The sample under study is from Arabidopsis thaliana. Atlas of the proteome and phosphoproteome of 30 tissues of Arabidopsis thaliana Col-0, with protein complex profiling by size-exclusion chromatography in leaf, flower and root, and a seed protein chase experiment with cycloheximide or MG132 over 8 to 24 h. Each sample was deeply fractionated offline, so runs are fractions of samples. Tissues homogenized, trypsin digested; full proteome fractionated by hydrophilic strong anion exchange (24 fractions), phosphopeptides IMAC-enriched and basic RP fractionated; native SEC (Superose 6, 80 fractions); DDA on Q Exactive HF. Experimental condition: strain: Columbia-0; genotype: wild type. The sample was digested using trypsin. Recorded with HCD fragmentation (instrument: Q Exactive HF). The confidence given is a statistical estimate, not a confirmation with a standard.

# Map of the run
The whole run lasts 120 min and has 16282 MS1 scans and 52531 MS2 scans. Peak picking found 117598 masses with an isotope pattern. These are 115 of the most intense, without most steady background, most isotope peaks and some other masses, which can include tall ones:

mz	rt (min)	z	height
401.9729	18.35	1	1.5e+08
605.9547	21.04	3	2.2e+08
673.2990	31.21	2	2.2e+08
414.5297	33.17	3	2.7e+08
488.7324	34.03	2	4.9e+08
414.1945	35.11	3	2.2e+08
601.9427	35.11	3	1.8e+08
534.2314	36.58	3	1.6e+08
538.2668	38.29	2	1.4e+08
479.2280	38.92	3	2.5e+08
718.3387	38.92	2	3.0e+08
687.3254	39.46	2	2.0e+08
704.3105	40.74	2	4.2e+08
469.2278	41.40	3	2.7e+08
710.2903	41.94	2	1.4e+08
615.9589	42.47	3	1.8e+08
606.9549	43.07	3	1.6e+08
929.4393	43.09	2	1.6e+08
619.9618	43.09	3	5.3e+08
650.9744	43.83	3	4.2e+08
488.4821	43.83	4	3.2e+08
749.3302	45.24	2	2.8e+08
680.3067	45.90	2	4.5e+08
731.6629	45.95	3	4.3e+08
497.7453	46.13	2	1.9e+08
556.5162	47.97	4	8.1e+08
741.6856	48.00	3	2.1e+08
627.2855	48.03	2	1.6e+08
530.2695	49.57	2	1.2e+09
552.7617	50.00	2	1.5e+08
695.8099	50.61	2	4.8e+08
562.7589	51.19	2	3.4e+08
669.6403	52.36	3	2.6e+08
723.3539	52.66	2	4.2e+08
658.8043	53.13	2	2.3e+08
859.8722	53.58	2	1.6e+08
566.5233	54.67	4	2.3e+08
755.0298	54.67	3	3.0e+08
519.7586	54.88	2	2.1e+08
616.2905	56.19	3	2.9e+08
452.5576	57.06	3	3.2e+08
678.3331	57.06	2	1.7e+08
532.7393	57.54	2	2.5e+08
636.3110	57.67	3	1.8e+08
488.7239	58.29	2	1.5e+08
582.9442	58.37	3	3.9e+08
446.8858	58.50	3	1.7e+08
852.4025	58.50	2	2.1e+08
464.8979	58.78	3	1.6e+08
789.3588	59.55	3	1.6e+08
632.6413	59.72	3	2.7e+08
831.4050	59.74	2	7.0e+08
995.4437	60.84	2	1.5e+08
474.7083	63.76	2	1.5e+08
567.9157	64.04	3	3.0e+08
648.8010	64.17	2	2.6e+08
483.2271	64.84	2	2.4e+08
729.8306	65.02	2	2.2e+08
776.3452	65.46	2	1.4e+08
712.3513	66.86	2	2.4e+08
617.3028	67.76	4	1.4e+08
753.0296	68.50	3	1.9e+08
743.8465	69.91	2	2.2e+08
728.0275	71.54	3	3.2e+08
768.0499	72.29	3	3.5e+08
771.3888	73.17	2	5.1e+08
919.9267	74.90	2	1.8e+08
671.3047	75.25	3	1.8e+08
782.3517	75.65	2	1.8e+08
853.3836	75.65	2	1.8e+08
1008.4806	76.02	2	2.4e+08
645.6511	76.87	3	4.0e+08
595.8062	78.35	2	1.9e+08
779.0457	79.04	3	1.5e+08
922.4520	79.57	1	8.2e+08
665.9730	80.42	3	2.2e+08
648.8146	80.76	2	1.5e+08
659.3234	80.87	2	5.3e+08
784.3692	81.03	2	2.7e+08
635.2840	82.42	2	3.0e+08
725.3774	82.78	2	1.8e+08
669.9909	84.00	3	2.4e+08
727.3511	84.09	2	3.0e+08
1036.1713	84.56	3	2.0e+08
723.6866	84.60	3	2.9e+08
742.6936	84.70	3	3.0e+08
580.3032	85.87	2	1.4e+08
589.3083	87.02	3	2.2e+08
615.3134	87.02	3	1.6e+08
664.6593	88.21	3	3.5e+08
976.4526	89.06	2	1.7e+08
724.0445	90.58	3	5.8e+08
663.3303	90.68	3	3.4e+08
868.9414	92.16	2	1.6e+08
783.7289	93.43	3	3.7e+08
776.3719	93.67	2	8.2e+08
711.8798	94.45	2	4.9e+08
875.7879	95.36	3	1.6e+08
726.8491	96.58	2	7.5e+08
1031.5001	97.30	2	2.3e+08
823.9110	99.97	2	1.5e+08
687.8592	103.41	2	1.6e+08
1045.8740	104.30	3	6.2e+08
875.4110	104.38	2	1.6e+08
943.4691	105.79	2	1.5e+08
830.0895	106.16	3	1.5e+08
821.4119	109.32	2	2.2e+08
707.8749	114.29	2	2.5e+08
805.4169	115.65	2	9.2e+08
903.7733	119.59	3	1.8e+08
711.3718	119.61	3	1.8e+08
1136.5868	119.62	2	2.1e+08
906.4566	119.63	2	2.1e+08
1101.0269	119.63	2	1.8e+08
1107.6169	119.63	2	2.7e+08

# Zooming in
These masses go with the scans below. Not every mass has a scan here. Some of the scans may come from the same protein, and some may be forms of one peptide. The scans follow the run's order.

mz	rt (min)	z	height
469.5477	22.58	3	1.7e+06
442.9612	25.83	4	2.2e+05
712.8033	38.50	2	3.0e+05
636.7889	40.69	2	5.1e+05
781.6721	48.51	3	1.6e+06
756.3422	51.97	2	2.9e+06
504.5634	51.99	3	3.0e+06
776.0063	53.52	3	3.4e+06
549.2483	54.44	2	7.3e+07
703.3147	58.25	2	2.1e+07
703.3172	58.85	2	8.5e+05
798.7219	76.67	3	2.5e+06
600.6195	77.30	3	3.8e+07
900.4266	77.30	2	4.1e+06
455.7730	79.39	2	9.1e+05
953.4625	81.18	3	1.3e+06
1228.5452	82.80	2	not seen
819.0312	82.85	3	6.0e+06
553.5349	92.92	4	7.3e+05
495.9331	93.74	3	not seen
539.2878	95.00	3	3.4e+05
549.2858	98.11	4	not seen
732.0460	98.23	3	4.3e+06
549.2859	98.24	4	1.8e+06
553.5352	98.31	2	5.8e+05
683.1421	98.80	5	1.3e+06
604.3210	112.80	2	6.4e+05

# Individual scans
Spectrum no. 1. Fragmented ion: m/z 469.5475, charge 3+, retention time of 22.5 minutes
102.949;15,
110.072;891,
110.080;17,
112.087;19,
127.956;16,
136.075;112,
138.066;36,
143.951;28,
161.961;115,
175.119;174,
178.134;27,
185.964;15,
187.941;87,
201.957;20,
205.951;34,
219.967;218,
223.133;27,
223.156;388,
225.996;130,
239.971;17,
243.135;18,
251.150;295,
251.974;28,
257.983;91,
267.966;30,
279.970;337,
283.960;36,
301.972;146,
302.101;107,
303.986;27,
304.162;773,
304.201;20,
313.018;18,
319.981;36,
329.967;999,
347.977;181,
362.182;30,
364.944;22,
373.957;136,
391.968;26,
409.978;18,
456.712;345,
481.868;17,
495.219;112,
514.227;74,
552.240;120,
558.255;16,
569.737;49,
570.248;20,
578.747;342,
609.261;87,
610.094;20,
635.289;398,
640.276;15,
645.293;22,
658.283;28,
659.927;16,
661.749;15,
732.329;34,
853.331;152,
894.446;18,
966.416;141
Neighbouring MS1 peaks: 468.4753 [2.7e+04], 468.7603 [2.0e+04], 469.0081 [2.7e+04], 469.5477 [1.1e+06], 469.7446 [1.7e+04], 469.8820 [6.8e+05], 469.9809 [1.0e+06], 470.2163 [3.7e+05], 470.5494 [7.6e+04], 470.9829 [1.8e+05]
Explained peaks:
H immonium	110.07
y2+	304.16
y10++	635.29
a2+	223.16
y7++	456.71
y9++	578.75
b2+	251.15
y1+	175.12
b9++	552.24
Y immonium	136.08
b4+	495.22
y8++	514.23
y9-H2O++	569.74
y6-NH3+	732.33
b3-H2O+	362.18
b5+	658.28
y5-NH3+	645.29
R-NH3 immonium	112.09
internal-LE	243.14
b5-H2O+	640.28
Putative peptide: HLEDYSSRDER
Probability: 99%
Protein: mRNA guanylyltransferase (At3g09100, F4IYM6)

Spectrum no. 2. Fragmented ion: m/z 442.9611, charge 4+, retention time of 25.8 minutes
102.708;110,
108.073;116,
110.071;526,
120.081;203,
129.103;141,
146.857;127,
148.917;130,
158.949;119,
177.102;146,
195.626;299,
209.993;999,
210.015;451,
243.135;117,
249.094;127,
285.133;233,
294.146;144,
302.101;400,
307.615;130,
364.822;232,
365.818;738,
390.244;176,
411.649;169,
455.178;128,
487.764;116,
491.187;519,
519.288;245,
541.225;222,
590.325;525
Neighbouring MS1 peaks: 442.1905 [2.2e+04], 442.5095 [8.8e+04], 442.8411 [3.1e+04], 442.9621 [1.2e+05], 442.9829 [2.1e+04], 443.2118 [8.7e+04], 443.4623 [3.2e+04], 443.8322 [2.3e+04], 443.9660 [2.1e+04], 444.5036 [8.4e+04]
Explained peaks:
H immonium	110.07
y5+	590.33
b8++	491.19
y3++	195.63
y4+	519.29
b2+	285.13
F immonium	120.08
y3+	390.24
y9++	487.76
Putative peptide: FHEDEHGEVVAESKR
Probability: 90%
Protein: Phytochrome B (PHYB, P14713) (or a close relative)

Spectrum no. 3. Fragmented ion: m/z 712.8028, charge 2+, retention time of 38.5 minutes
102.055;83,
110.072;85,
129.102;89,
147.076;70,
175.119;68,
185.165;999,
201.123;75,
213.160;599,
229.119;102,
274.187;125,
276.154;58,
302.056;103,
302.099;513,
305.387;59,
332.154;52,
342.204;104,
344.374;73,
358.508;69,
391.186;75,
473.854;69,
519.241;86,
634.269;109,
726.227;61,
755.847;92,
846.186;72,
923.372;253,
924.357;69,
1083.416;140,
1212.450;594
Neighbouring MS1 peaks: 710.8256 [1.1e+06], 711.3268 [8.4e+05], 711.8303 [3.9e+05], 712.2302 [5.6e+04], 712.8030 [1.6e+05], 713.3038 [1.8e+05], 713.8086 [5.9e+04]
Explained peaks:
a2+	185.17
b2+	213.16
y9+	1212.45
y7+	923.37
y8+	1083.42
y5+	634.27
b3+	342.20
internal-VE	229.12
y1-H2O+	129.10
y4+	519.24
E immonium	102.06
internal-VE-CO	201.12
y3+	391.19
y2+	276.15
Putative peptide: IVEC[Carbamidomethyl]SW[Oxidation]DQDEK
Probability: 75%
Protein: mRNA guanylyltransferase (At3g09100, F4IYM6), if the peptide is right

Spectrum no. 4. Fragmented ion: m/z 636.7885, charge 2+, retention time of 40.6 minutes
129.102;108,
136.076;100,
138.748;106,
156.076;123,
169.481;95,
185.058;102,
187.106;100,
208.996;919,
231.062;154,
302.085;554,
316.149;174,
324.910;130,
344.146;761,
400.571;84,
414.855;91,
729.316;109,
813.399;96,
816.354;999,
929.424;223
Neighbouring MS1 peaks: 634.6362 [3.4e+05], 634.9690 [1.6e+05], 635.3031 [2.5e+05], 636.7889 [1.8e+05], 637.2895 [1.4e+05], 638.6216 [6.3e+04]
Explained peaks:
y7+	816.35
b3+	344.15
b8+	929.42
a3+	316.15
b2+	231.06
y1+	156.08
y6+	729.32
Putative peptide: DDLISQEQTSH
Probability: 99%
Protein: Acetyl-CoA:benzylalcohol acetyltranferase-like protein (BIA2, Q9FGV4)

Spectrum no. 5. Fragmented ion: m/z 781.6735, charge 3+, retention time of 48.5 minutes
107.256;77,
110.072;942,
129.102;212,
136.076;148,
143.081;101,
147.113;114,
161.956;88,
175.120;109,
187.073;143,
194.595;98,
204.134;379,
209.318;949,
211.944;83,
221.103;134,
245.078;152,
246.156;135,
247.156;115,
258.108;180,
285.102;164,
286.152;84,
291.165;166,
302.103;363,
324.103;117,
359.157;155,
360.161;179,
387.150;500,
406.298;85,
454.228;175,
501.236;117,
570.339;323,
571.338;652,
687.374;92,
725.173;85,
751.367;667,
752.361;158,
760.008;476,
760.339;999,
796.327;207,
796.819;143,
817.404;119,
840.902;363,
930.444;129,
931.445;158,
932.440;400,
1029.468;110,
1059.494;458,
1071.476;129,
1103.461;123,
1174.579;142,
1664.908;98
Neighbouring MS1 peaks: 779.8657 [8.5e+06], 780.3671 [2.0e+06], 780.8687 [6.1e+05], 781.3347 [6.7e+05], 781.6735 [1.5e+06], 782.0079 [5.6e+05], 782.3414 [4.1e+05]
Explained peaks:
precursor-CH4SO+++ M+1	760.34
H immonium	110.07
y7+	751.37
precursor-CH4SO+++	760.01
y2+	204.13
y1-H2O+	129.10
b14++	796.33
y4+	454.23
y3+	291.17
b2+	285.10
Y immonium	136.08
b2-CH4SO+	221.10
y1+	147.11
y19++	1029.47
Putative peptide: HM[Oxidation]DGNSVVFRDDSDPAEYSGK with an M+1 precursor
Probability: 90%
Protein: mRNA guanylyltransferase (At3g09100, F4IYM6)

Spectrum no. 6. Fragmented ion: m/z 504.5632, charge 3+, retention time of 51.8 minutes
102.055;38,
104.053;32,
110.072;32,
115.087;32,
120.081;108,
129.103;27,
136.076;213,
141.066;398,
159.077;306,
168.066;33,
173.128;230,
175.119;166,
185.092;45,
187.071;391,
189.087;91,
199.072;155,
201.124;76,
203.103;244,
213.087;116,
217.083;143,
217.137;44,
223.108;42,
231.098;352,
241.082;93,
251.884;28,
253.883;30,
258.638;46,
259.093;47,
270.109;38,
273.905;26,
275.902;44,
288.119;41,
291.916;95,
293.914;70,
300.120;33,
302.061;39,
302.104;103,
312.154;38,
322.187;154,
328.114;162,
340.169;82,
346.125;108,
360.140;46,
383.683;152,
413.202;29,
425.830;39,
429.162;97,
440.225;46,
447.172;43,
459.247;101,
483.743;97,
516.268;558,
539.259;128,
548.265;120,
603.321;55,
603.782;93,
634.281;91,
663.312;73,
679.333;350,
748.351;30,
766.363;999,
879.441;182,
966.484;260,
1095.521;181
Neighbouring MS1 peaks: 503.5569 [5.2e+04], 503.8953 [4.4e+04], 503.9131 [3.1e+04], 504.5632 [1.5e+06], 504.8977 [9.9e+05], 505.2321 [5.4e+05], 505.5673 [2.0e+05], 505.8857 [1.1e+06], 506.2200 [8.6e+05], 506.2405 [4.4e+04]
Explained peaks:
y6+	766.36
y4+	516.27
b2+	187.07
internal-TE	231.10
y5+	679.33
a2+	159.08
y8+	966.48
internal-TE-CO	203.10
internal-SI-CO	173.13
Y immonium	136.08
y7+	879.44
y9+	1095.52
y1+	175.12
internal-DTE-H2O	328.11
internal-DT-H2O	199.07
y2+	322.19
y6++	383.68
internal-DT	217.08
y9-H2O++	539.26
y9++	548.27
internal-TE-H2O	213.09
F immonium	120.08
internal-DTE	346.13
y3+	459.25
y8++	483.74
y10-H2O++	603.78
internal-EE-H2O	241.08
internal-DT-CO	189.09
y5++	340.17
internal-SI	201.12
y11++	663.31
internal-EE	259.09
y7++	440.23
internal-TEE	360.14
y4++	258.64
internal-TEES	447.17
b3+	288.12
b3-H2O+	270.11
E immonium	102.06
H immonium	110.07
y6-H2O+	748.35
Putative peptide: ADTEESISYGHFR
Probability: 99%
Protein: Putative mitochondrial carrier protein (At2g35800, Q9SJ70)

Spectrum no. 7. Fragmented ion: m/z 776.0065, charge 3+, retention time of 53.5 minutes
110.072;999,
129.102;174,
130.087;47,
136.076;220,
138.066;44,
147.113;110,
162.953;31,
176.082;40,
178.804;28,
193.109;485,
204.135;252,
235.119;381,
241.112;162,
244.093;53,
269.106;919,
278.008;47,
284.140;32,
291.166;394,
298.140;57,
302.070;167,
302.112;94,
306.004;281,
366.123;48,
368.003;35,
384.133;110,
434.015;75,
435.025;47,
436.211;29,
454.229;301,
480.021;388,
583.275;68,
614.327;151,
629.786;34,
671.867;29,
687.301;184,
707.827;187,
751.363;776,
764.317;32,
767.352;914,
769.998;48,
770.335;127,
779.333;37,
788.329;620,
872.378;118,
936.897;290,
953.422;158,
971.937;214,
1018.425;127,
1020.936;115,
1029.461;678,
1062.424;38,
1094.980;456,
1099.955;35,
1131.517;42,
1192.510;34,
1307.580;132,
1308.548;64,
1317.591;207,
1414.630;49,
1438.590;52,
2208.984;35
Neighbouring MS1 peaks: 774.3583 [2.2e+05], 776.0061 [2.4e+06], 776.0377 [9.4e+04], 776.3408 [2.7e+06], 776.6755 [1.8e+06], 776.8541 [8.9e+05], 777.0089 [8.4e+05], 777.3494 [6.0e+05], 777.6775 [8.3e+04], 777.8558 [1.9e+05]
Explained peaks:
H immonium	110.07
b2+	269.11
y7+	751.36
y19++	1029.46
b14++	788.33
y20++	1094.98
y3+	291.17
y4+	454.23
b17++	936.90
y2+	204.14
Y immonium	136.08
y18++	971.94
b12++	687.30
y1-H2O+	129.10
a2+	241.11
y9+	953.42
precursor-NH3+++	770.34
b18++	1018.43
b16++	872.38
y19-NH3++	1020.94
y1+	147.11
b3+	384.13
y5+	583.28
internal-PAE	298.14
precursor-H2O+++	770.00
b3-H2O+	366.12
y1-NH3+	130.09
b14-H2O++	779.33
b11++	629.79
Putative peptide: HMDGNSVVFRDDSDPAEYSGK
Probability: 99%
Protein: mRNA guanylyltransferase (At3g09100, F4IYM6)

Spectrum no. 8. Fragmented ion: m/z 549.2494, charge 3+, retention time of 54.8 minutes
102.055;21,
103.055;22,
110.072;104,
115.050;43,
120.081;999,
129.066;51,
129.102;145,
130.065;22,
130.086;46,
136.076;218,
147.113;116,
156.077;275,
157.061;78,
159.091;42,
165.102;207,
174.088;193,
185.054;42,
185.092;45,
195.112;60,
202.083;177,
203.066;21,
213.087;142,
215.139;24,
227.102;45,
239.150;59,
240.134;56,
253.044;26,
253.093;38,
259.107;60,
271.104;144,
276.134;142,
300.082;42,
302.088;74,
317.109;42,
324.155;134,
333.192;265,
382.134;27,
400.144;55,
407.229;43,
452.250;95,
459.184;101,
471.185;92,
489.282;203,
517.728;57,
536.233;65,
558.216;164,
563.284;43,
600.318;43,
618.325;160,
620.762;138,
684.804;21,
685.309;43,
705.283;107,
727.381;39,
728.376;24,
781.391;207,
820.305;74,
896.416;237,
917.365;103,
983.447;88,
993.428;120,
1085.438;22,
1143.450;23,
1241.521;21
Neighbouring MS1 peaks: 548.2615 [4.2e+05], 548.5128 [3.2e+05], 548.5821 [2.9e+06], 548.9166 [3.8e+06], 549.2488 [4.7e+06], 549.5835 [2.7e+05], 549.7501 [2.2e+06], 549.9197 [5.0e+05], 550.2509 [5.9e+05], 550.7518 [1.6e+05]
Explained peaks:
F immonium	120.08
y1+	156.08
y5+	558.22
y2+	271.10
internal-PD	213.09
b2+	276.13
y11++	620.76
internal-PPE	324.16
y6+	705.28
H immonium	110.07
y8+	917.37
y8++	459.18
internal-KPPE	452.25
y4+	471.19
y7+	820.31
internal-PPEPD	536.23
b2-NH3+	259.11
internal-PP	195.11
y3+	400.14
internal-PD-CO	185.09
internal-PE	227.10
y12++ M+1	685.31
b6+	727.38
y2-H2O+	253.09
y3-H2O+	382.13
y10+	1143.45
y12++	684.80
E immonium	102.06
Putative peptide: FQKPPEPDFSAEDH with an M+2 precursor
Probability: 99%
Protein: Probable cyclic nucleotide-gated ion channel 6 (CNGC6, O82226)

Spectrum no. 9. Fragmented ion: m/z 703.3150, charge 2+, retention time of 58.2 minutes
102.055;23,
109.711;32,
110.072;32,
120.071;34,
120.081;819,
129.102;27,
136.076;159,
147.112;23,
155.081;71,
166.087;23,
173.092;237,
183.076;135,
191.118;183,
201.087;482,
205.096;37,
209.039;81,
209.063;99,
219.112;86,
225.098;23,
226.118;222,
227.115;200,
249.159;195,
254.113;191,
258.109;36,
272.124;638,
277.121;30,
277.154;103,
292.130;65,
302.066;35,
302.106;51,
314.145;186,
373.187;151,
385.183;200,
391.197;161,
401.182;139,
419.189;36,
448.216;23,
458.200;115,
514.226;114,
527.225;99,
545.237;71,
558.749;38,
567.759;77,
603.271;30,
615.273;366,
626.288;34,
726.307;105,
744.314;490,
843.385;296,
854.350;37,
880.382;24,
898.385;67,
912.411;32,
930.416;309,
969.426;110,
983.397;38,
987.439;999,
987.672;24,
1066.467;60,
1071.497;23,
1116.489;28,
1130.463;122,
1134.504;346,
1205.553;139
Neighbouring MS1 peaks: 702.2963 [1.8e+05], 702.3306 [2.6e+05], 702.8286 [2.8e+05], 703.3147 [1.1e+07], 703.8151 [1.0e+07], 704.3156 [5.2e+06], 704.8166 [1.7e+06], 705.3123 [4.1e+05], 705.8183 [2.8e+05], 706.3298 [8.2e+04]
Explained peaks:
y10+	987.44
F immonium	120.08
b3+	272.12
y7+	744.31
b2+	201.09
y6+	615.27
y11+	1134.50
y9+	930.42
y8+	843.39
a2+	173.09
y2+	227.12
y4+	385.18
b3-H2O+	254.11
y3+	314.15
internal-AF-CO	191.12
a4+	391.20
y12+	1205.55
b4-H2O+	401.18
b2-H2O+	183.08
b5-H2O+	458.20
y5+	514.23
y10-H2O+	969.43
y7-H2O+	726.31
internal-AF	219.11
y11++	567.76
b6-H2O+	545.24
internal-FGS	292.13
y11-H2O++	558.75
internal-FG	205.10
b4+	419.19
y9-H2O+	912.41
H immonium	110.07
y12++	603.27
y11-H2O+	1116.49
a1+	102.06
internal-SH	225.10
Putative peptide: EAAFGSVETEASHA
Probability: 99%
Protein: Double-stranded RNA-binding protein 1 (DRB1, O04492)

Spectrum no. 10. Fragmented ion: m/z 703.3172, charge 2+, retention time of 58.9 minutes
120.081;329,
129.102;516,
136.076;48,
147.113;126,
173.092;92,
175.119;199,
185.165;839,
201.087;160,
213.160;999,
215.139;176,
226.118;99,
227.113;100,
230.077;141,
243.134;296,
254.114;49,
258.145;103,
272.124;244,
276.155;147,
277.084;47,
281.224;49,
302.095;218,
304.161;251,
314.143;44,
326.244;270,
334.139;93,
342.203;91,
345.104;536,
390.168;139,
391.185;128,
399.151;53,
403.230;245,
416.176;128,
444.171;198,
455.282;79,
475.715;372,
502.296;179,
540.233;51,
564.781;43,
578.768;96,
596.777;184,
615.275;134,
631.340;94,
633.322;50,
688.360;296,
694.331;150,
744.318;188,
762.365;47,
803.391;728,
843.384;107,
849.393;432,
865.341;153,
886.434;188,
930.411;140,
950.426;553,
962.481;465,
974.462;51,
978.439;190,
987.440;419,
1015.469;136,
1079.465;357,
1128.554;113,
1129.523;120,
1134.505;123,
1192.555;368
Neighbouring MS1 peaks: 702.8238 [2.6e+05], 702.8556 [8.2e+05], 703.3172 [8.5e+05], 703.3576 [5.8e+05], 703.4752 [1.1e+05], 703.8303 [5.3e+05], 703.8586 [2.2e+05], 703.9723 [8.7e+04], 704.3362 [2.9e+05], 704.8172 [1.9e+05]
The same precursor as scan 9. The peaks in common include that scan's y2+, y3+, y6+, y7+, y8+, y9+, y10+ and y11+.
Explained peaks:
y10+	987.44
F immonium	120.08
b3+	272.12
y7+	744.32
b2+	201.09
y9+	930.41
y6+	615.28
y11+	1134.51
y8+	843.38
y2+	227.11
a2+	173.09
b3-H2O+	254.11
y3+	314.14
Putative peptide: EAAFGSVETEASHA
Probability: 99%
Protein: Double-stranded RNA-binding protein 1 (DRB1, O04492)

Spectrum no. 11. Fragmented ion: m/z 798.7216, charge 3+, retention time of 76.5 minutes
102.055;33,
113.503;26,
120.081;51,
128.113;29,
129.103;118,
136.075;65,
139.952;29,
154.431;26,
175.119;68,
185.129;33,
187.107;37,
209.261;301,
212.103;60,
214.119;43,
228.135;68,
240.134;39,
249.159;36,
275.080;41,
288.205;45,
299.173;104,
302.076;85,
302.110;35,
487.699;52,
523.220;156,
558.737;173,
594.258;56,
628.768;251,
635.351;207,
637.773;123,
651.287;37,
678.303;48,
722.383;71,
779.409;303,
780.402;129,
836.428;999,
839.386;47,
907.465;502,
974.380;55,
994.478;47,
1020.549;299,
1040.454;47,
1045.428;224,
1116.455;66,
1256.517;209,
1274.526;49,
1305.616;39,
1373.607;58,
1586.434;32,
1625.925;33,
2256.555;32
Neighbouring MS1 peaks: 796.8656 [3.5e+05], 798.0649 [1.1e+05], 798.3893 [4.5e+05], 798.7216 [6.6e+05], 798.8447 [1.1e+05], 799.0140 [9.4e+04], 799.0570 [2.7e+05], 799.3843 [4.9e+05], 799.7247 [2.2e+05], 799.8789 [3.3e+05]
Explained peaks:
y8+	836.43
y9+	907.47
y7+	779.41
y10+	1020.55
b12-H2O++	628.77
b9+	1045.43
b12-H2O+	1256.52
y5+	635.35
b10++	558.74
b9++	523.22
b12++	637.77
internal-IAGG	299.17
y6+	722.38
y1+	175.12
b10+	1116.46
Y immonium	136.08
b13+	1373.61
b11++	594.26
b8++	487.70
b12+	1274.53
b13-H2O++	678.30
y2+	288.21
internal-AAA	214.12
b2-H2O+	240.13
internal-SV	187.11
E immonium	102.06
internal-IA	185.13
Putative peptide: KEEEEEEAAAASVIAGGSPYSIR with an M+1 precursor
Probability: 99%
Protein: Probable cyclic nucleotide-gated ion channel 6 (CNGC6, O82226)

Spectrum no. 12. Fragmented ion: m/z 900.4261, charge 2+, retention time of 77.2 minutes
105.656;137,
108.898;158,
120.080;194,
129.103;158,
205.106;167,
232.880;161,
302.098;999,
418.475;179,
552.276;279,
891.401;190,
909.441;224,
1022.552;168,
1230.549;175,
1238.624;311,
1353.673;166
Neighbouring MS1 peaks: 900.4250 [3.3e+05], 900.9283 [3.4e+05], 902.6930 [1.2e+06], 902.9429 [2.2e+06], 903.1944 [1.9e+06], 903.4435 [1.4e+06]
Explained peaks:
internal-GED	302.10
y10+	1238.62
y4+	552.28
y7+	909.44
F immonium	120.08
b8+	891.40
b11-H2O+	1230.55
Putative peptide: LGEDFSELNKDFTER
Probability: 60%
Protein: hypothetical protein (AT9943_LOCUS8433, A0A7G2EF98), if the peptide is right

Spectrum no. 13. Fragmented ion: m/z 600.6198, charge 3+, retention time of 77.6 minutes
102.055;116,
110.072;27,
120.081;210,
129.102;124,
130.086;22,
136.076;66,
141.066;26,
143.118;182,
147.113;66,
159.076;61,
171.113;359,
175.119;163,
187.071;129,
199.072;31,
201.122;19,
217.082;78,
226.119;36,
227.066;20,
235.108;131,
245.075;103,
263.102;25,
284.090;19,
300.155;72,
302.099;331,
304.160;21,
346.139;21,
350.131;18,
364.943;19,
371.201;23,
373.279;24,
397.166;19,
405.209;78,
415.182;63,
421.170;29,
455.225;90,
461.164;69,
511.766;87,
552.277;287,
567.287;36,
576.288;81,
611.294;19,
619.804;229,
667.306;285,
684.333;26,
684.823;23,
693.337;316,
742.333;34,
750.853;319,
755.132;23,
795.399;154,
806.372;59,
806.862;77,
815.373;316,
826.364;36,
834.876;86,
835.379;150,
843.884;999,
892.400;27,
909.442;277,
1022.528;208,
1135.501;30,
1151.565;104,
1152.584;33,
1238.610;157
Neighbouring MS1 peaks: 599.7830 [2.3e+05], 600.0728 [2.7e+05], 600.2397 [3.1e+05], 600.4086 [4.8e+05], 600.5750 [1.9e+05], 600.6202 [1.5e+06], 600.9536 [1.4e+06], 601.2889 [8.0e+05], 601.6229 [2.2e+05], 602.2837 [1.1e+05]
Explained peaks:
y14++	843.88
b2+	171.11
internal-GED	302.10
y12++	750.85
y13++	815.37
y11++	693.34
y4+	552.28
y5+	667.31
y7+	909.44
y10++	619.80
F immonium	120.08
y8+	1022.53
a2+	143.12
y1+	175.12
y10+	1238.61
y6+	795.40
y14-H2O++ M+1	835.38
internal-FS	235.11
internal-GE	187.07
E immonium	102.06
y9+	1151.57
internal-ED	245.08
y7++	455.23
y8++	511.77
y14-H2O++	834.88
y9++	576.29
internal-SE	217.08
y3+	405.21
y13-NH3++	806.86
b3+	300.16
b4+	415.18
internal-GE-CO	159.08
y13-H2O++	806.37
y12-NH3++	742.33
internal-SE-H2O	199.07
y11-H2O++	684.33
internal-DF	263.10
y11-NH3++	684.82
y2+	304.16
internal-ED-H2O	227.07
y10-NH3++	611.29
Putative peptide: LGEDFSELNKDFTER
Probability: 99%
Protein: hypothetical protein (AT9943_LOCUS8433, A0A7G2EF98)

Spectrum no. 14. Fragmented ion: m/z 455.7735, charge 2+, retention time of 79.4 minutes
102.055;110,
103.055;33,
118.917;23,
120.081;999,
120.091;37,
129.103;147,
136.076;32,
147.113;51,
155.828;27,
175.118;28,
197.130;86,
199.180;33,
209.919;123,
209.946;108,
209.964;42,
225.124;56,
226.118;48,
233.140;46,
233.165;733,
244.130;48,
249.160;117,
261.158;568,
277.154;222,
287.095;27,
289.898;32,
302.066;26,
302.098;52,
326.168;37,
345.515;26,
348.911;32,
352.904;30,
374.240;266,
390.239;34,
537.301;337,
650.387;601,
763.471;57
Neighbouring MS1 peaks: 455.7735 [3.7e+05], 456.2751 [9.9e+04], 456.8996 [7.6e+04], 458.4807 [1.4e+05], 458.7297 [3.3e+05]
Explained peaks:
F immonium	120.08
a2+	233.17
b5+	650.39
b2+	261.16
b4+	537.30
b3+	374.24
internal-IY	277.15
y1-H2O+	129.10
internal-IY-CO	249.16
y6+	763.47
y1+	147.11
y2-NH3+	244.13
Y immonium	136.08
Putative peptide: FLIYLNK
Probability: 99%
Protein: hypothetical protein (AT9943_LOCUS8433, A0A7G2EF98)

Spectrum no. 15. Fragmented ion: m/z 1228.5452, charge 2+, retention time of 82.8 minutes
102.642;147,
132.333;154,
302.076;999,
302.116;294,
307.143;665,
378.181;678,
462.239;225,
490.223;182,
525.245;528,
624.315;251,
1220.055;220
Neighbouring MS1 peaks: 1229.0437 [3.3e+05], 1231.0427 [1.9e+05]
Explained peaks:
y3+	378.18
y2+	307.14
y4+	525.25
y5+	624.32
b5+	490.22
Putative peptide: GEFGVTYLC[Carbamidomethyl]TDKETDDVFAC[Carbamidomethyl]K with an M+1 precursor
Probability: 90%
Protein: Calcium-dependent protein kinase 32 (CPK32, Q6NLQ6)

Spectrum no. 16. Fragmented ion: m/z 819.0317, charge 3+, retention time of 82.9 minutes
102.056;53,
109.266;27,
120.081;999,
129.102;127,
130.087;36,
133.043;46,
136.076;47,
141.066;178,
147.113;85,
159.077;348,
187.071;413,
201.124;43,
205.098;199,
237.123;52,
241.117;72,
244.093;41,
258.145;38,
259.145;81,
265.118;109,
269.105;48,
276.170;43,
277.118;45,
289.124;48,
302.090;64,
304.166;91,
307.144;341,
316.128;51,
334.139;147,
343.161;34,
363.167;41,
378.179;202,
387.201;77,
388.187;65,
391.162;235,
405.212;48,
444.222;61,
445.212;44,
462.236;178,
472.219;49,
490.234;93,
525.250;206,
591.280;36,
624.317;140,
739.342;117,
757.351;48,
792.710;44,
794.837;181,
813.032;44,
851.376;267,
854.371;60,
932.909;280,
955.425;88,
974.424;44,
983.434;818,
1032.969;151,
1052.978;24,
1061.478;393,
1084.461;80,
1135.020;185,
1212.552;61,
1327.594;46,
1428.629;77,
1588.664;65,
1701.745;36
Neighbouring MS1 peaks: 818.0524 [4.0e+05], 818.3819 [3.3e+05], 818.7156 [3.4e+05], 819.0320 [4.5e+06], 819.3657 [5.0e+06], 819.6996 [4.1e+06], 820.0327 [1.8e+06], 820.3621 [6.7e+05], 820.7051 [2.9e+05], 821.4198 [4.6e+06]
Explained peaks:
F immonium	120.08
y16++	983.43
b2+	187.07
y18++	1061.48
a2+	159.08
y2+	307.14
y15++	932.91
y14++	851.38
b4+	391.16
y4+	525.25
y3+	378.18
internal-FG	205.10
y19++	1135.02
y13++	794.84
a5+	462.24
y17++	1032.97
b3+	334.14
y5+	624.32
y1-H2O+	129.10
y6+	739.34
internal-TY	265.12
b5+	490.23
internal-FGV	304.17
y8+	955.43
y1+	147.11
y9+	1084.46
y12+	1428.63
y13+	1588.66
y10+	1212.55
y7+	854.37
E immonium	102.06
internal-TY-CO	237.12
b3-H2O+	316.13
b5-H2O+	472.22
internal-FGVT	405.21
Y immonium	136.08
C(cam) immonium	133.04
y11+	1327.59
internal-EF	277.12
precursor-H2O+++	813.03
y16-H2O++	974.42
internal-VT	201.12
a4+	363.17
internal-KE	258.15
y1-NH3+	130.09
y14+	1701.75
b6+	591.28
Putative peptide: GEFGVTYLC[Carbamidomethyl]TDKETDDVFAC[Carbamidomethyl]K
Probability: 99%
Protein: Calcium-dependent protein kinase 32 (CPK32, Q6NLQ6)

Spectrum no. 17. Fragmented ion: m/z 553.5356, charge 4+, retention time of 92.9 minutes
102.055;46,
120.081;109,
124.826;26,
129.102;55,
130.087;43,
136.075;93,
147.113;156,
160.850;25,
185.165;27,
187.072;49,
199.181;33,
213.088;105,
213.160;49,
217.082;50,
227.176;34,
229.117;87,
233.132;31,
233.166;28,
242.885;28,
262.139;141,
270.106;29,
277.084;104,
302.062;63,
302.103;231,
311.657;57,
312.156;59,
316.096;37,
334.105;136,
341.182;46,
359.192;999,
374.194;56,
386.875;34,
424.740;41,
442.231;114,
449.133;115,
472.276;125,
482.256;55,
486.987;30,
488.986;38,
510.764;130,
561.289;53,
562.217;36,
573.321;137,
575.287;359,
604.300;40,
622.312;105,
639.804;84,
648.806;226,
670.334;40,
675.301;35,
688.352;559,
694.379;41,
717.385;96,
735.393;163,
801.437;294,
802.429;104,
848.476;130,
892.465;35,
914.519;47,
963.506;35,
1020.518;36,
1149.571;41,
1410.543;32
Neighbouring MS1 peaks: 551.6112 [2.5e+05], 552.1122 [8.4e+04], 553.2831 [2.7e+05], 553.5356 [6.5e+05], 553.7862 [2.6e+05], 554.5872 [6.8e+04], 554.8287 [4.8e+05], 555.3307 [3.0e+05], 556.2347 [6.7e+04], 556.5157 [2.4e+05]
Explained peaks:
y3+	359.19
y6+	688.35
b10++	575.29
y7+	801.44
b11++	648.81
b6+	735.39
y1+	147.11
y2+	262.14
y5+	573.32
internal-GEM[Oxidation]	334.11
b9++	510.76
b7+	848.48
y4+	472.28
internal-DGEM[Oxidation]	449.13
F immonium	120.08
internal-PD	213.09
b5+	622.31
internal-EM[Oxidation]	277.08
b6-H2O+	717.39
internal-LD	229.12
b11-H2O++	639.80
b5++ M+1	312.16
b5++	311.66
b3+	374.19
b8++	482.26
y1-H2O+	129.10
internal-DT	217.08
internal-GE	187.07
y8+	914.52
y3-H2O+	341.18
E immonium	102.06
y1-NH3+	130.09
b10+	1149.57
b7++	424.74
b5-H2O+	604.30
y6-H2O+	670.33
internal-GEM[Oxidation]-H2O	316.10
b9+	1020.52
b8+	963.51
internal-LL	227.18
internal-LL-CO	199.18
Putative peptide: VHHFTLLDGEM[Oxidation]IIDTLPDK with an M+1 precursor
Probability: 99%
Protein: mRNA guanylyltransferase (At3g09100, F4IYM6)

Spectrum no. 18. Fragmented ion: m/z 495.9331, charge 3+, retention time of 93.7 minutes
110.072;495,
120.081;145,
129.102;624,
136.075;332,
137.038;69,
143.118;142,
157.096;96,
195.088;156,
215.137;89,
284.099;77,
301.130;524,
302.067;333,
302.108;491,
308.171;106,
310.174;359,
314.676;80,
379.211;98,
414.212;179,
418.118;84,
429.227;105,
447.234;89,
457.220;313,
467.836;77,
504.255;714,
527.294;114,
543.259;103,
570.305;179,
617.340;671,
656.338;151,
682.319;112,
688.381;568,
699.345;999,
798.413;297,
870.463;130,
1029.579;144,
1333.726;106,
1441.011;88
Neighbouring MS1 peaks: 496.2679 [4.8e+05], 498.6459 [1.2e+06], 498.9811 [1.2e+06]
Explained peaks:
b5+	699.35
y4+	504.26
y5+	617.34
a1+	129.10
y6+	688.38
internal-YH	301.13
H immonium	110.07
y2+	310.17
Y immonium	136.08
b3+	457.22
b6+	798.41
b4+	570.31
internal-YHL	414.21
internal-GH	195.09
y11-H2O++	656.34
y9+	1029.58
internal-LGH	308.17
a3+	429.23
internal-YHLE	543.26
internal-ALGH	379.21
b1+	157.10
y3+	447.23
Putative peptide: [Carbamyl]-LYHLEVALGHYK
Probability: 85%
Protein: Glutathione S-transferase DHAR2 (DHAR2, Q9FRL8)

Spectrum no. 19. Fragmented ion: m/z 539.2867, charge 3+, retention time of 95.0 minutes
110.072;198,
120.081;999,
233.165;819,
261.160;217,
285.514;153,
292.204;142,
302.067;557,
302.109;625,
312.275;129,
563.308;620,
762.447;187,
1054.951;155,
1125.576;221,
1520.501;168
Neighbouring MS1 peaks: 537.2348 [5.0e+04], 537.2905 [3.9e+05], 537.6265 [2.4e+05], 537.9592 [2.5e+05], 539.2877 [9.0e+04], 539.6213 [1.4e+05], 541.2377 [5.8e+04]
Explained peaks:
F immonium	120.08
a2+	233.17
y9++	563.31
b2+	261.16
H immonium	110.07
y6+	762.45
Putative peptide: FITEPEHFVDLLR
Probability: 85%
Protein: PPPDE domain-containing protein (C24_LOCUS19903, A0A5S9XXS3)

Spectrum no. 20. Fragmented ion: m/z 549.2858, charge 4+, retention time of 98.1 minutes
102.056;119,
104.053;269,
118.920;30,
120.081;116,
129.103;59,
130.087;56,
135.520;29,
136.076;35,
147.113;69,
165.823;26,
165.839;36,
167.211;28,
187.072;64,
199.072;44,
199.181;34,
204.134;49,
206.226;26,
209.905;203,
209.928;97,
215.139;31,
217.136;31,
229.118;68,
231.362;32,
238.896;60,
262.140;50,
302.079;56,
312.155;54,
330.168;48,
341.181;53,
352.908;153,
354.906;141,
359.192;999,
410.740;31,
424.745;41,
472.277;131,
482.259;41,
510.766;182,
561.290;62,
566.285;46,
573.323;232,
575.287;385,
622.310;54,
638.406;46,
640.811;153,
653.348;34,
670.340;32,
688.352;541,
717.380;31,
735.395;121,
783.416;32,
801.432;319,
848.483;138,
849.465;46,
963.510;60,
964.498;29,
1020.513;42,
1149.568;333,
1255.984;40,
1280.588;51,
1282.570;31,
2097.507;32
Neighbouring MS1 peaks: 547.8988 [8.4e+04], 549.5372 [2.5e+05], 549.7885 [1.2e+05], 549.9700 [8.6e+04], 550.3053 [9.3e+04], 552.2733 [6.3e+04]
Explained peaks:
y3+	359.19
y6+	688.35
b10++	575.29
b10+	1149.57
y7+	801.43
M immonium	104.05
y5+	573.32
b9++	510.77
b11++	640.81
b7+	848.48
y4+	472.28
b6+	735.40
E immonium	102.06
F immonium	120.08
y1+	147.11
internal-LD	229.12
internal-GE	187.07
b8+	963.51
y1-H2O+	129.10
y1-NH3+	130.09
b5+	622.31
internal-IDT-H2O	312.16
y3-H2O+	341.18
b11+	1280.59
y2+	262.14
internal-IDT	330.17
b10-H2O++	566.29
b9+	1020.51
b8++	482.26
b7++	424.75
y17+++	653.35
y7-H2O+	783.42
y6-H2O+	670.34
b6-H2O+	717.38
internal-TL	215.14
Putative peptide: VHHFTLLDGEMIIDTLPDK
Probability: 99%
Protein: mRNA guanylyltransferase (At3g09100, F4IYM6)

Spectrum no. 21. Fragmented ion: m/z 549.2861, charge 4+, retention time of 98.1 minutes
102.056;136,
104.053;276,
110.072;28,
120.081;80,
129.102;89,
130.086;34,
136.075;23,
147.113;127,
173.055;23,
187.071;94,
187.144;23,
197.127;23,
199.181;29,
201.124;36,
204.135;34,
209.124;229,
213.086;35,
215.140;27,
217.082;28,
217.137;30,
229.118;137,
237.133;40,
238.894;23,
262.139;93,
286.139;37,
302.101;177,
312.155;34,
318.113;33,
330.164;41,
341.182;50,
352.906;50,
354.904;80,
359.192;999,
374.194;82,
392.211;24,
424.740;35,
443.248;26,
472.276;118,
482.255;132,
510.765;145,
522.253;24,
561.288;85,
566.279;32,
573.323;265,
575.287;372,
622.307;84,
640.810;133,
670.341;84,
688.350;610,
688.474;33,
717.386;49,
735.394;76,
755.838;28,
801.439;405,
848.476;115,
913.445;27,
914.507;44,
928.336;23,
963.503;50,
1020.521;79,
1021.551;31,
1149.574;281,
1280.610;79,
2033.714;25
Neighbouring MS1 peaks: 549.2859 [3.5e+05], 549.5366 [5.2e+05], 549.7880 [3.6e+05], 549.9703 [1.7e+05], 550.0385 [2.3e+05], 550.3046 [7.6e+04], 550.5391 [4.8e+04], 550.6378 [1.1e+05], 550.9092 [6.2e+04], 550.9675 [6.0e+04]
Same precursor as scan 20 and at about the same time. Shared peaks include scan 20's b11++, y1+, y2+, y3+, y4+, y5+, y6+ and y7+.
Explained peaks:
y3+	359.19
y6+	688.35
y7+	801.44
b10++	575.29
b10+	1149.57
M immonium	104.05
y5+	573.32
b9++	510.77
internal-LD	229.12
E immonium	102.06
b11++	640.81
b8++	482.26
y1+	147.11
y4+	472.28
b7+	848.48
internal-GE	187.07
y2+	262.14
y1-H2O+	129.10
y6-H2O+	670.34
b5+	622.31
b3+	374.19
F immonium	120.08
b11+	1280.61
b9+	1020.52
b6+	735.39
b8+	963.50
y3-H2O+	341.18
b6-H2O+	717.39
internal-IDT	330.16
b2+	237.13
internal-LDG	286.14
internal-LD-CO	201.12
b7++	424.74
internal-PD	213.09
y1-NH3+	130.09
internal-IDT-H2O	312.16
internal-GEM	318.11
b10-H2O++	566.28
internal-DT	217.08
H immonium	110.07
internal-TL	215.14
internal-TLLD	443.25
y7-H2O++	392.21
internal-TL-CO	187.14
internal-DG	173.06
internal-TL-H2O	197.13
Putative peptide: VHHFTLLDGEMIIDTLPDK
Probability: 99%
Protein: mRNA guanylyltransferase (At3g09100, F4IYM6)

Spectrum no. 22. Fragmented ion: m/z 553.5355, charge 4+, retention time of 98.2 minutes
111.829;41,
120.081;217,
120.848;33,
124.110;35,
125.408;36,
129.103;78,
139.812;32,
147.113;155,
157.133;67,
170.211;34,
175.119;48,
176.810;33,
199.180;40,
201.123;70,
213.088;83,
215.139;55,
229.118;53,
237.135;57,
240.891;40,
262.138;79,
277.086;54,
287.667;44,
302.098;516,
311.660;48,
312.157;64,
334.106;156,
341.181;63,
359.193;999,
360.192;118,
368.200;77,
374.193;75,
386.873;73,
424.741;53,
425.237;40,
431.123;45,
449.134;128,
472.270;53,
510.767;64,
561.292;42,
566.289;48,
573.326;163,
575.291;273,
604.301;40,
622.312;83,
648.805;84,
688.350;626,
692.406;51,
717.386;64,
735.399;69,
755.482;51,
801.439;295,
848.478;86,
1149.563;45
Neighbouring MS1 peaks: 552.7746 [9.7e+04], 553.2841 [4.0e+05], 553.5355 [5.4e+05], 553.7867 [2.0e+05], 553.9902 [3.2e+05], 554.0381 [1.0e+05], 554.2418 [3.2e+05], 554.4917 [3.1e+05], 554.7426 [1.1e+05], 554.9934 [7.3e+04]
Explained peaks:
y3+	359.19
y6+	688.35
internal-DGE	302.10
y7+	801.44
b10++	575.29
F immonium	120.08
y5+	573.33
internal-GEM[Oxidation]	334.11
y1+	147.11
internal-DGEM[Oxidation]	449.13
b7+	848.48
b11++	648.81
b5+	622.31
internal-PD	213.09
y2+	262.14
y1-H2O+	129.10
b6++	368.20
b3+	374.19
internal-LD-CO	201.12
b6+	735.40
b9++	510.77
b6-H2O+	717.39
y3-H2O+	341.18
b2+	237.14
internal-TL	215.14
internal-EM[Oxidation]	277.09
b7++	424.74
internal-LD	229.12
y4+	472.27
b5++	311.66
b10-H2O++	566.29
b10+	1149.56
b5-H2O+	604.30
Putative peptide: VHHFTLLDGEM[Oxidation]IIDTLPDK with an M+1 precursor
Probability: 99%
Protein: mRNA guanylyltransferase (At3g09100, F4IYM6)

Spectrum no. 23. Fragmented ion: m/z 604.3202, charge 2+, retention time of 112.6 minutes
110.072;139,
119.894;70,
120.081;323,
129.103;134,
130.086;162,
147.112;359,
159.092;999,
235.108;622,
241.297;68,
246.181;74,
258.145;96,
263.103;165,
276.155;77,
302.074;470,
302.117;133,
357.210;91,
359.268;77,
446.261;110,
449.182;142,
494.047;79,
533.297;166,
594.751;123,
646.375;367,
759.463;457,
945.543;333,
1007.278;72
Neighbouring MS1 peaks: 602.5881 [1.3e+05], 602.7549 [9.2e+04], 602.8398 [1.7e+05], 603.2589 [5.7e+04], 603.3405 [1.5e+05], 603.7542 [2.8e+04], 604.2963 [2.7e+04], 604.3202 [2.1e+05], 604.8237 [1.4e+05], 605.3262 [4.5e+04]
Explained peaks:
W immonium	159.09
a2+	235.11
y7+	759.46
y6+	646.38
y1+	147.11
y8+	945.54
F immonium	120.08
y5+	533.30
b2+	263.10
y1-NH3+	130.09
b3+	449.18
y1-H2O+	129.10
y4+	446.26
y2-H2O+	258.15
y3-H2O+	357.21
y2+	276.16
Putative peptide: DFWLLSAVEK
Probability: 99%
Protein: mRNA guanylyltransferase (At3g09100, F4IYM6)

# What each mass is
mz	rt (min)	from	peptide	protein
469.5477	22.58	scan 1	HLEDYSSRDER	mRNA guanylyltransferase (F4IYM6)
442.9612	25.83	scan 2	FHEDEHGEVVAESKR	PHYB (or a close relative)
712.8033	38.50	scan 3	IVEC[Carbamidomethyl]SW[Oxidation]DQDEK (uncertain)	mRNA guanylyltransferase (F4IYM6), if the peptide is right
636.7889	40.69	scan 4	DDLISQEQTSH	BIA2
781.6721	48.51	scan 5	HM[Oxidation]DGNSVVFRDDSDPAEYSGK with an M+1 precursor	mRNA guanylyltransferase (F4IYM6)
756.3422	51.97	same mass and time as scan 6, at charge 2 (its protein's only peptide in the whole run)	ADTEESISYGHFR	Putative mitochondrial carrier protein (Q9SJ70) (rests on one peptide)
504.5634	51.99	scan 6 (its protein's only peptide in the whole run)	ADTEESISYGHFR	Putative mitochondrial carrier protein (Q9SJ70) (rests on one peptide)
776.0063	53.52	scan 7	HMDGNSVVFRDDSDPAEYSGK	mRNA guanylyltransferase (F4IYM6)
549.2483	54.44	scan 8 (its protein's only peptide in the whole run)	FQKPPEPDFSAEDH with an M+2 precursor	CNGC6 (rests on one peptide)
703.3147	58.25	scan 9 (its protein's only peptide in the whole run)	EAAFGSVETEASHA	DRB1 (rests on one peptide)
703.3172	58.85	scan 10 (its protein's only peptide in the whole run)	EAAFGSVETEASHA	DRB1 (rests on one peptide)
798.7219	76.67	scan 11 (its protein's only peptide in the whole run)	KEEEEEEAAAASVIAGGSPYSIR with an M+1 precursor	CNGC6 (rests on one peptide)
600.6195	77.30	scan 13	LGEDFSELNKDFTER	hypothetical protein (A0A7G2EF98)
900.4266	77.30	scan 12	LGEDFSELNKDFTER (uncertain)	hypothetical protein (A0A7G2EF98), if the peptide is right
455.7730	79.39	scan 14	FLIYLNK	hypothetical protein (A0A7G2EF98)
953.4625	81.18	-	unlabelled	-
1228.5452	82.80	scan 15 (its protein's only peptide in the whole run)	GEFGVTYLC[Carbamidomethyl]TDKETDDVFAC[Carbamidomethyl]K with an M+1 precursor	CPK32 (rests on one peptide)
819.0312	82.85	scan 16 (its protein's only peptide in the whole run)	GEFGVTYLC[Carbamidomethyl]TDKETDDVFAC[Carbamidomethyl]K	CPK32 (rests on one peptide)
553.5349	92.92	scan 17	VHHFTLLDGEM[Oxidation]IIDTLPDK with an M+1 precursor	mRNA guanylyltransferase (F4IYM6)
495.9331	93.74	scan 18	[Carbamyl]-LYHLEVALGHYK	DHAR2
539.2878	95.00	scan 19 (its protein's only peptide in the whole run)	FITEPEHFVDLLR	PPPDE domain-containing protein (A0A5S9XXS3) (rests on one peptide)
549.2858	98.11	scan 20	VHHFTLLDGEMIIDTLPDK	mRNA guanylyltransferase (F4IYM6)
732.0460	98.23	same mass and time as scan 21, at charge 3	VHHFTLLDGEMIIDTLPDK	mRNA guanylyltransferase (F4IYM6)
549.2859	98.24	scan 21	VHHFTLLDGEMIIDTLPDK	mRNA guanylyltransferase (F4IYM6)
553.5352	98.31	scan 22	VHHFTLLDGEM[Oxidation]IIDTLPDK with an M+1 precursor	mRNA guanylyltransferase (F4IYM6)
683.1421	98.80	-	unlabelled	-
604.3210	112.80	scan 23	DFWLLSAVEK	mRNA guanylyltransferase (F4IYM6)

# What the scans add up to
- Scans 1, 5, 7, 17, 20, 21, 22 and 23: 4 peptides of mRNA guanylyltransferase (At3g09100, F4IYM6). These scans cover residues 23-33, 420-438, 501-510 and 578-598 of its 672 residues. Scan 3 may belong here too.
- Scans 8 and 11: 2 peptides of Probable cyclic nucleotide-gated ion channel 6 (CNGC6, O82226). These scans cover residues 675-697 and 734-747 of its 747 residues.
- Scans 13 and 14: 2 peptides of hypothetical protein (AT9943_LOCUS8433, A0A7G2EF98). These scans cover residues 275-281 and 378-392 of its 1652 residues. Scan 12 may belong here too.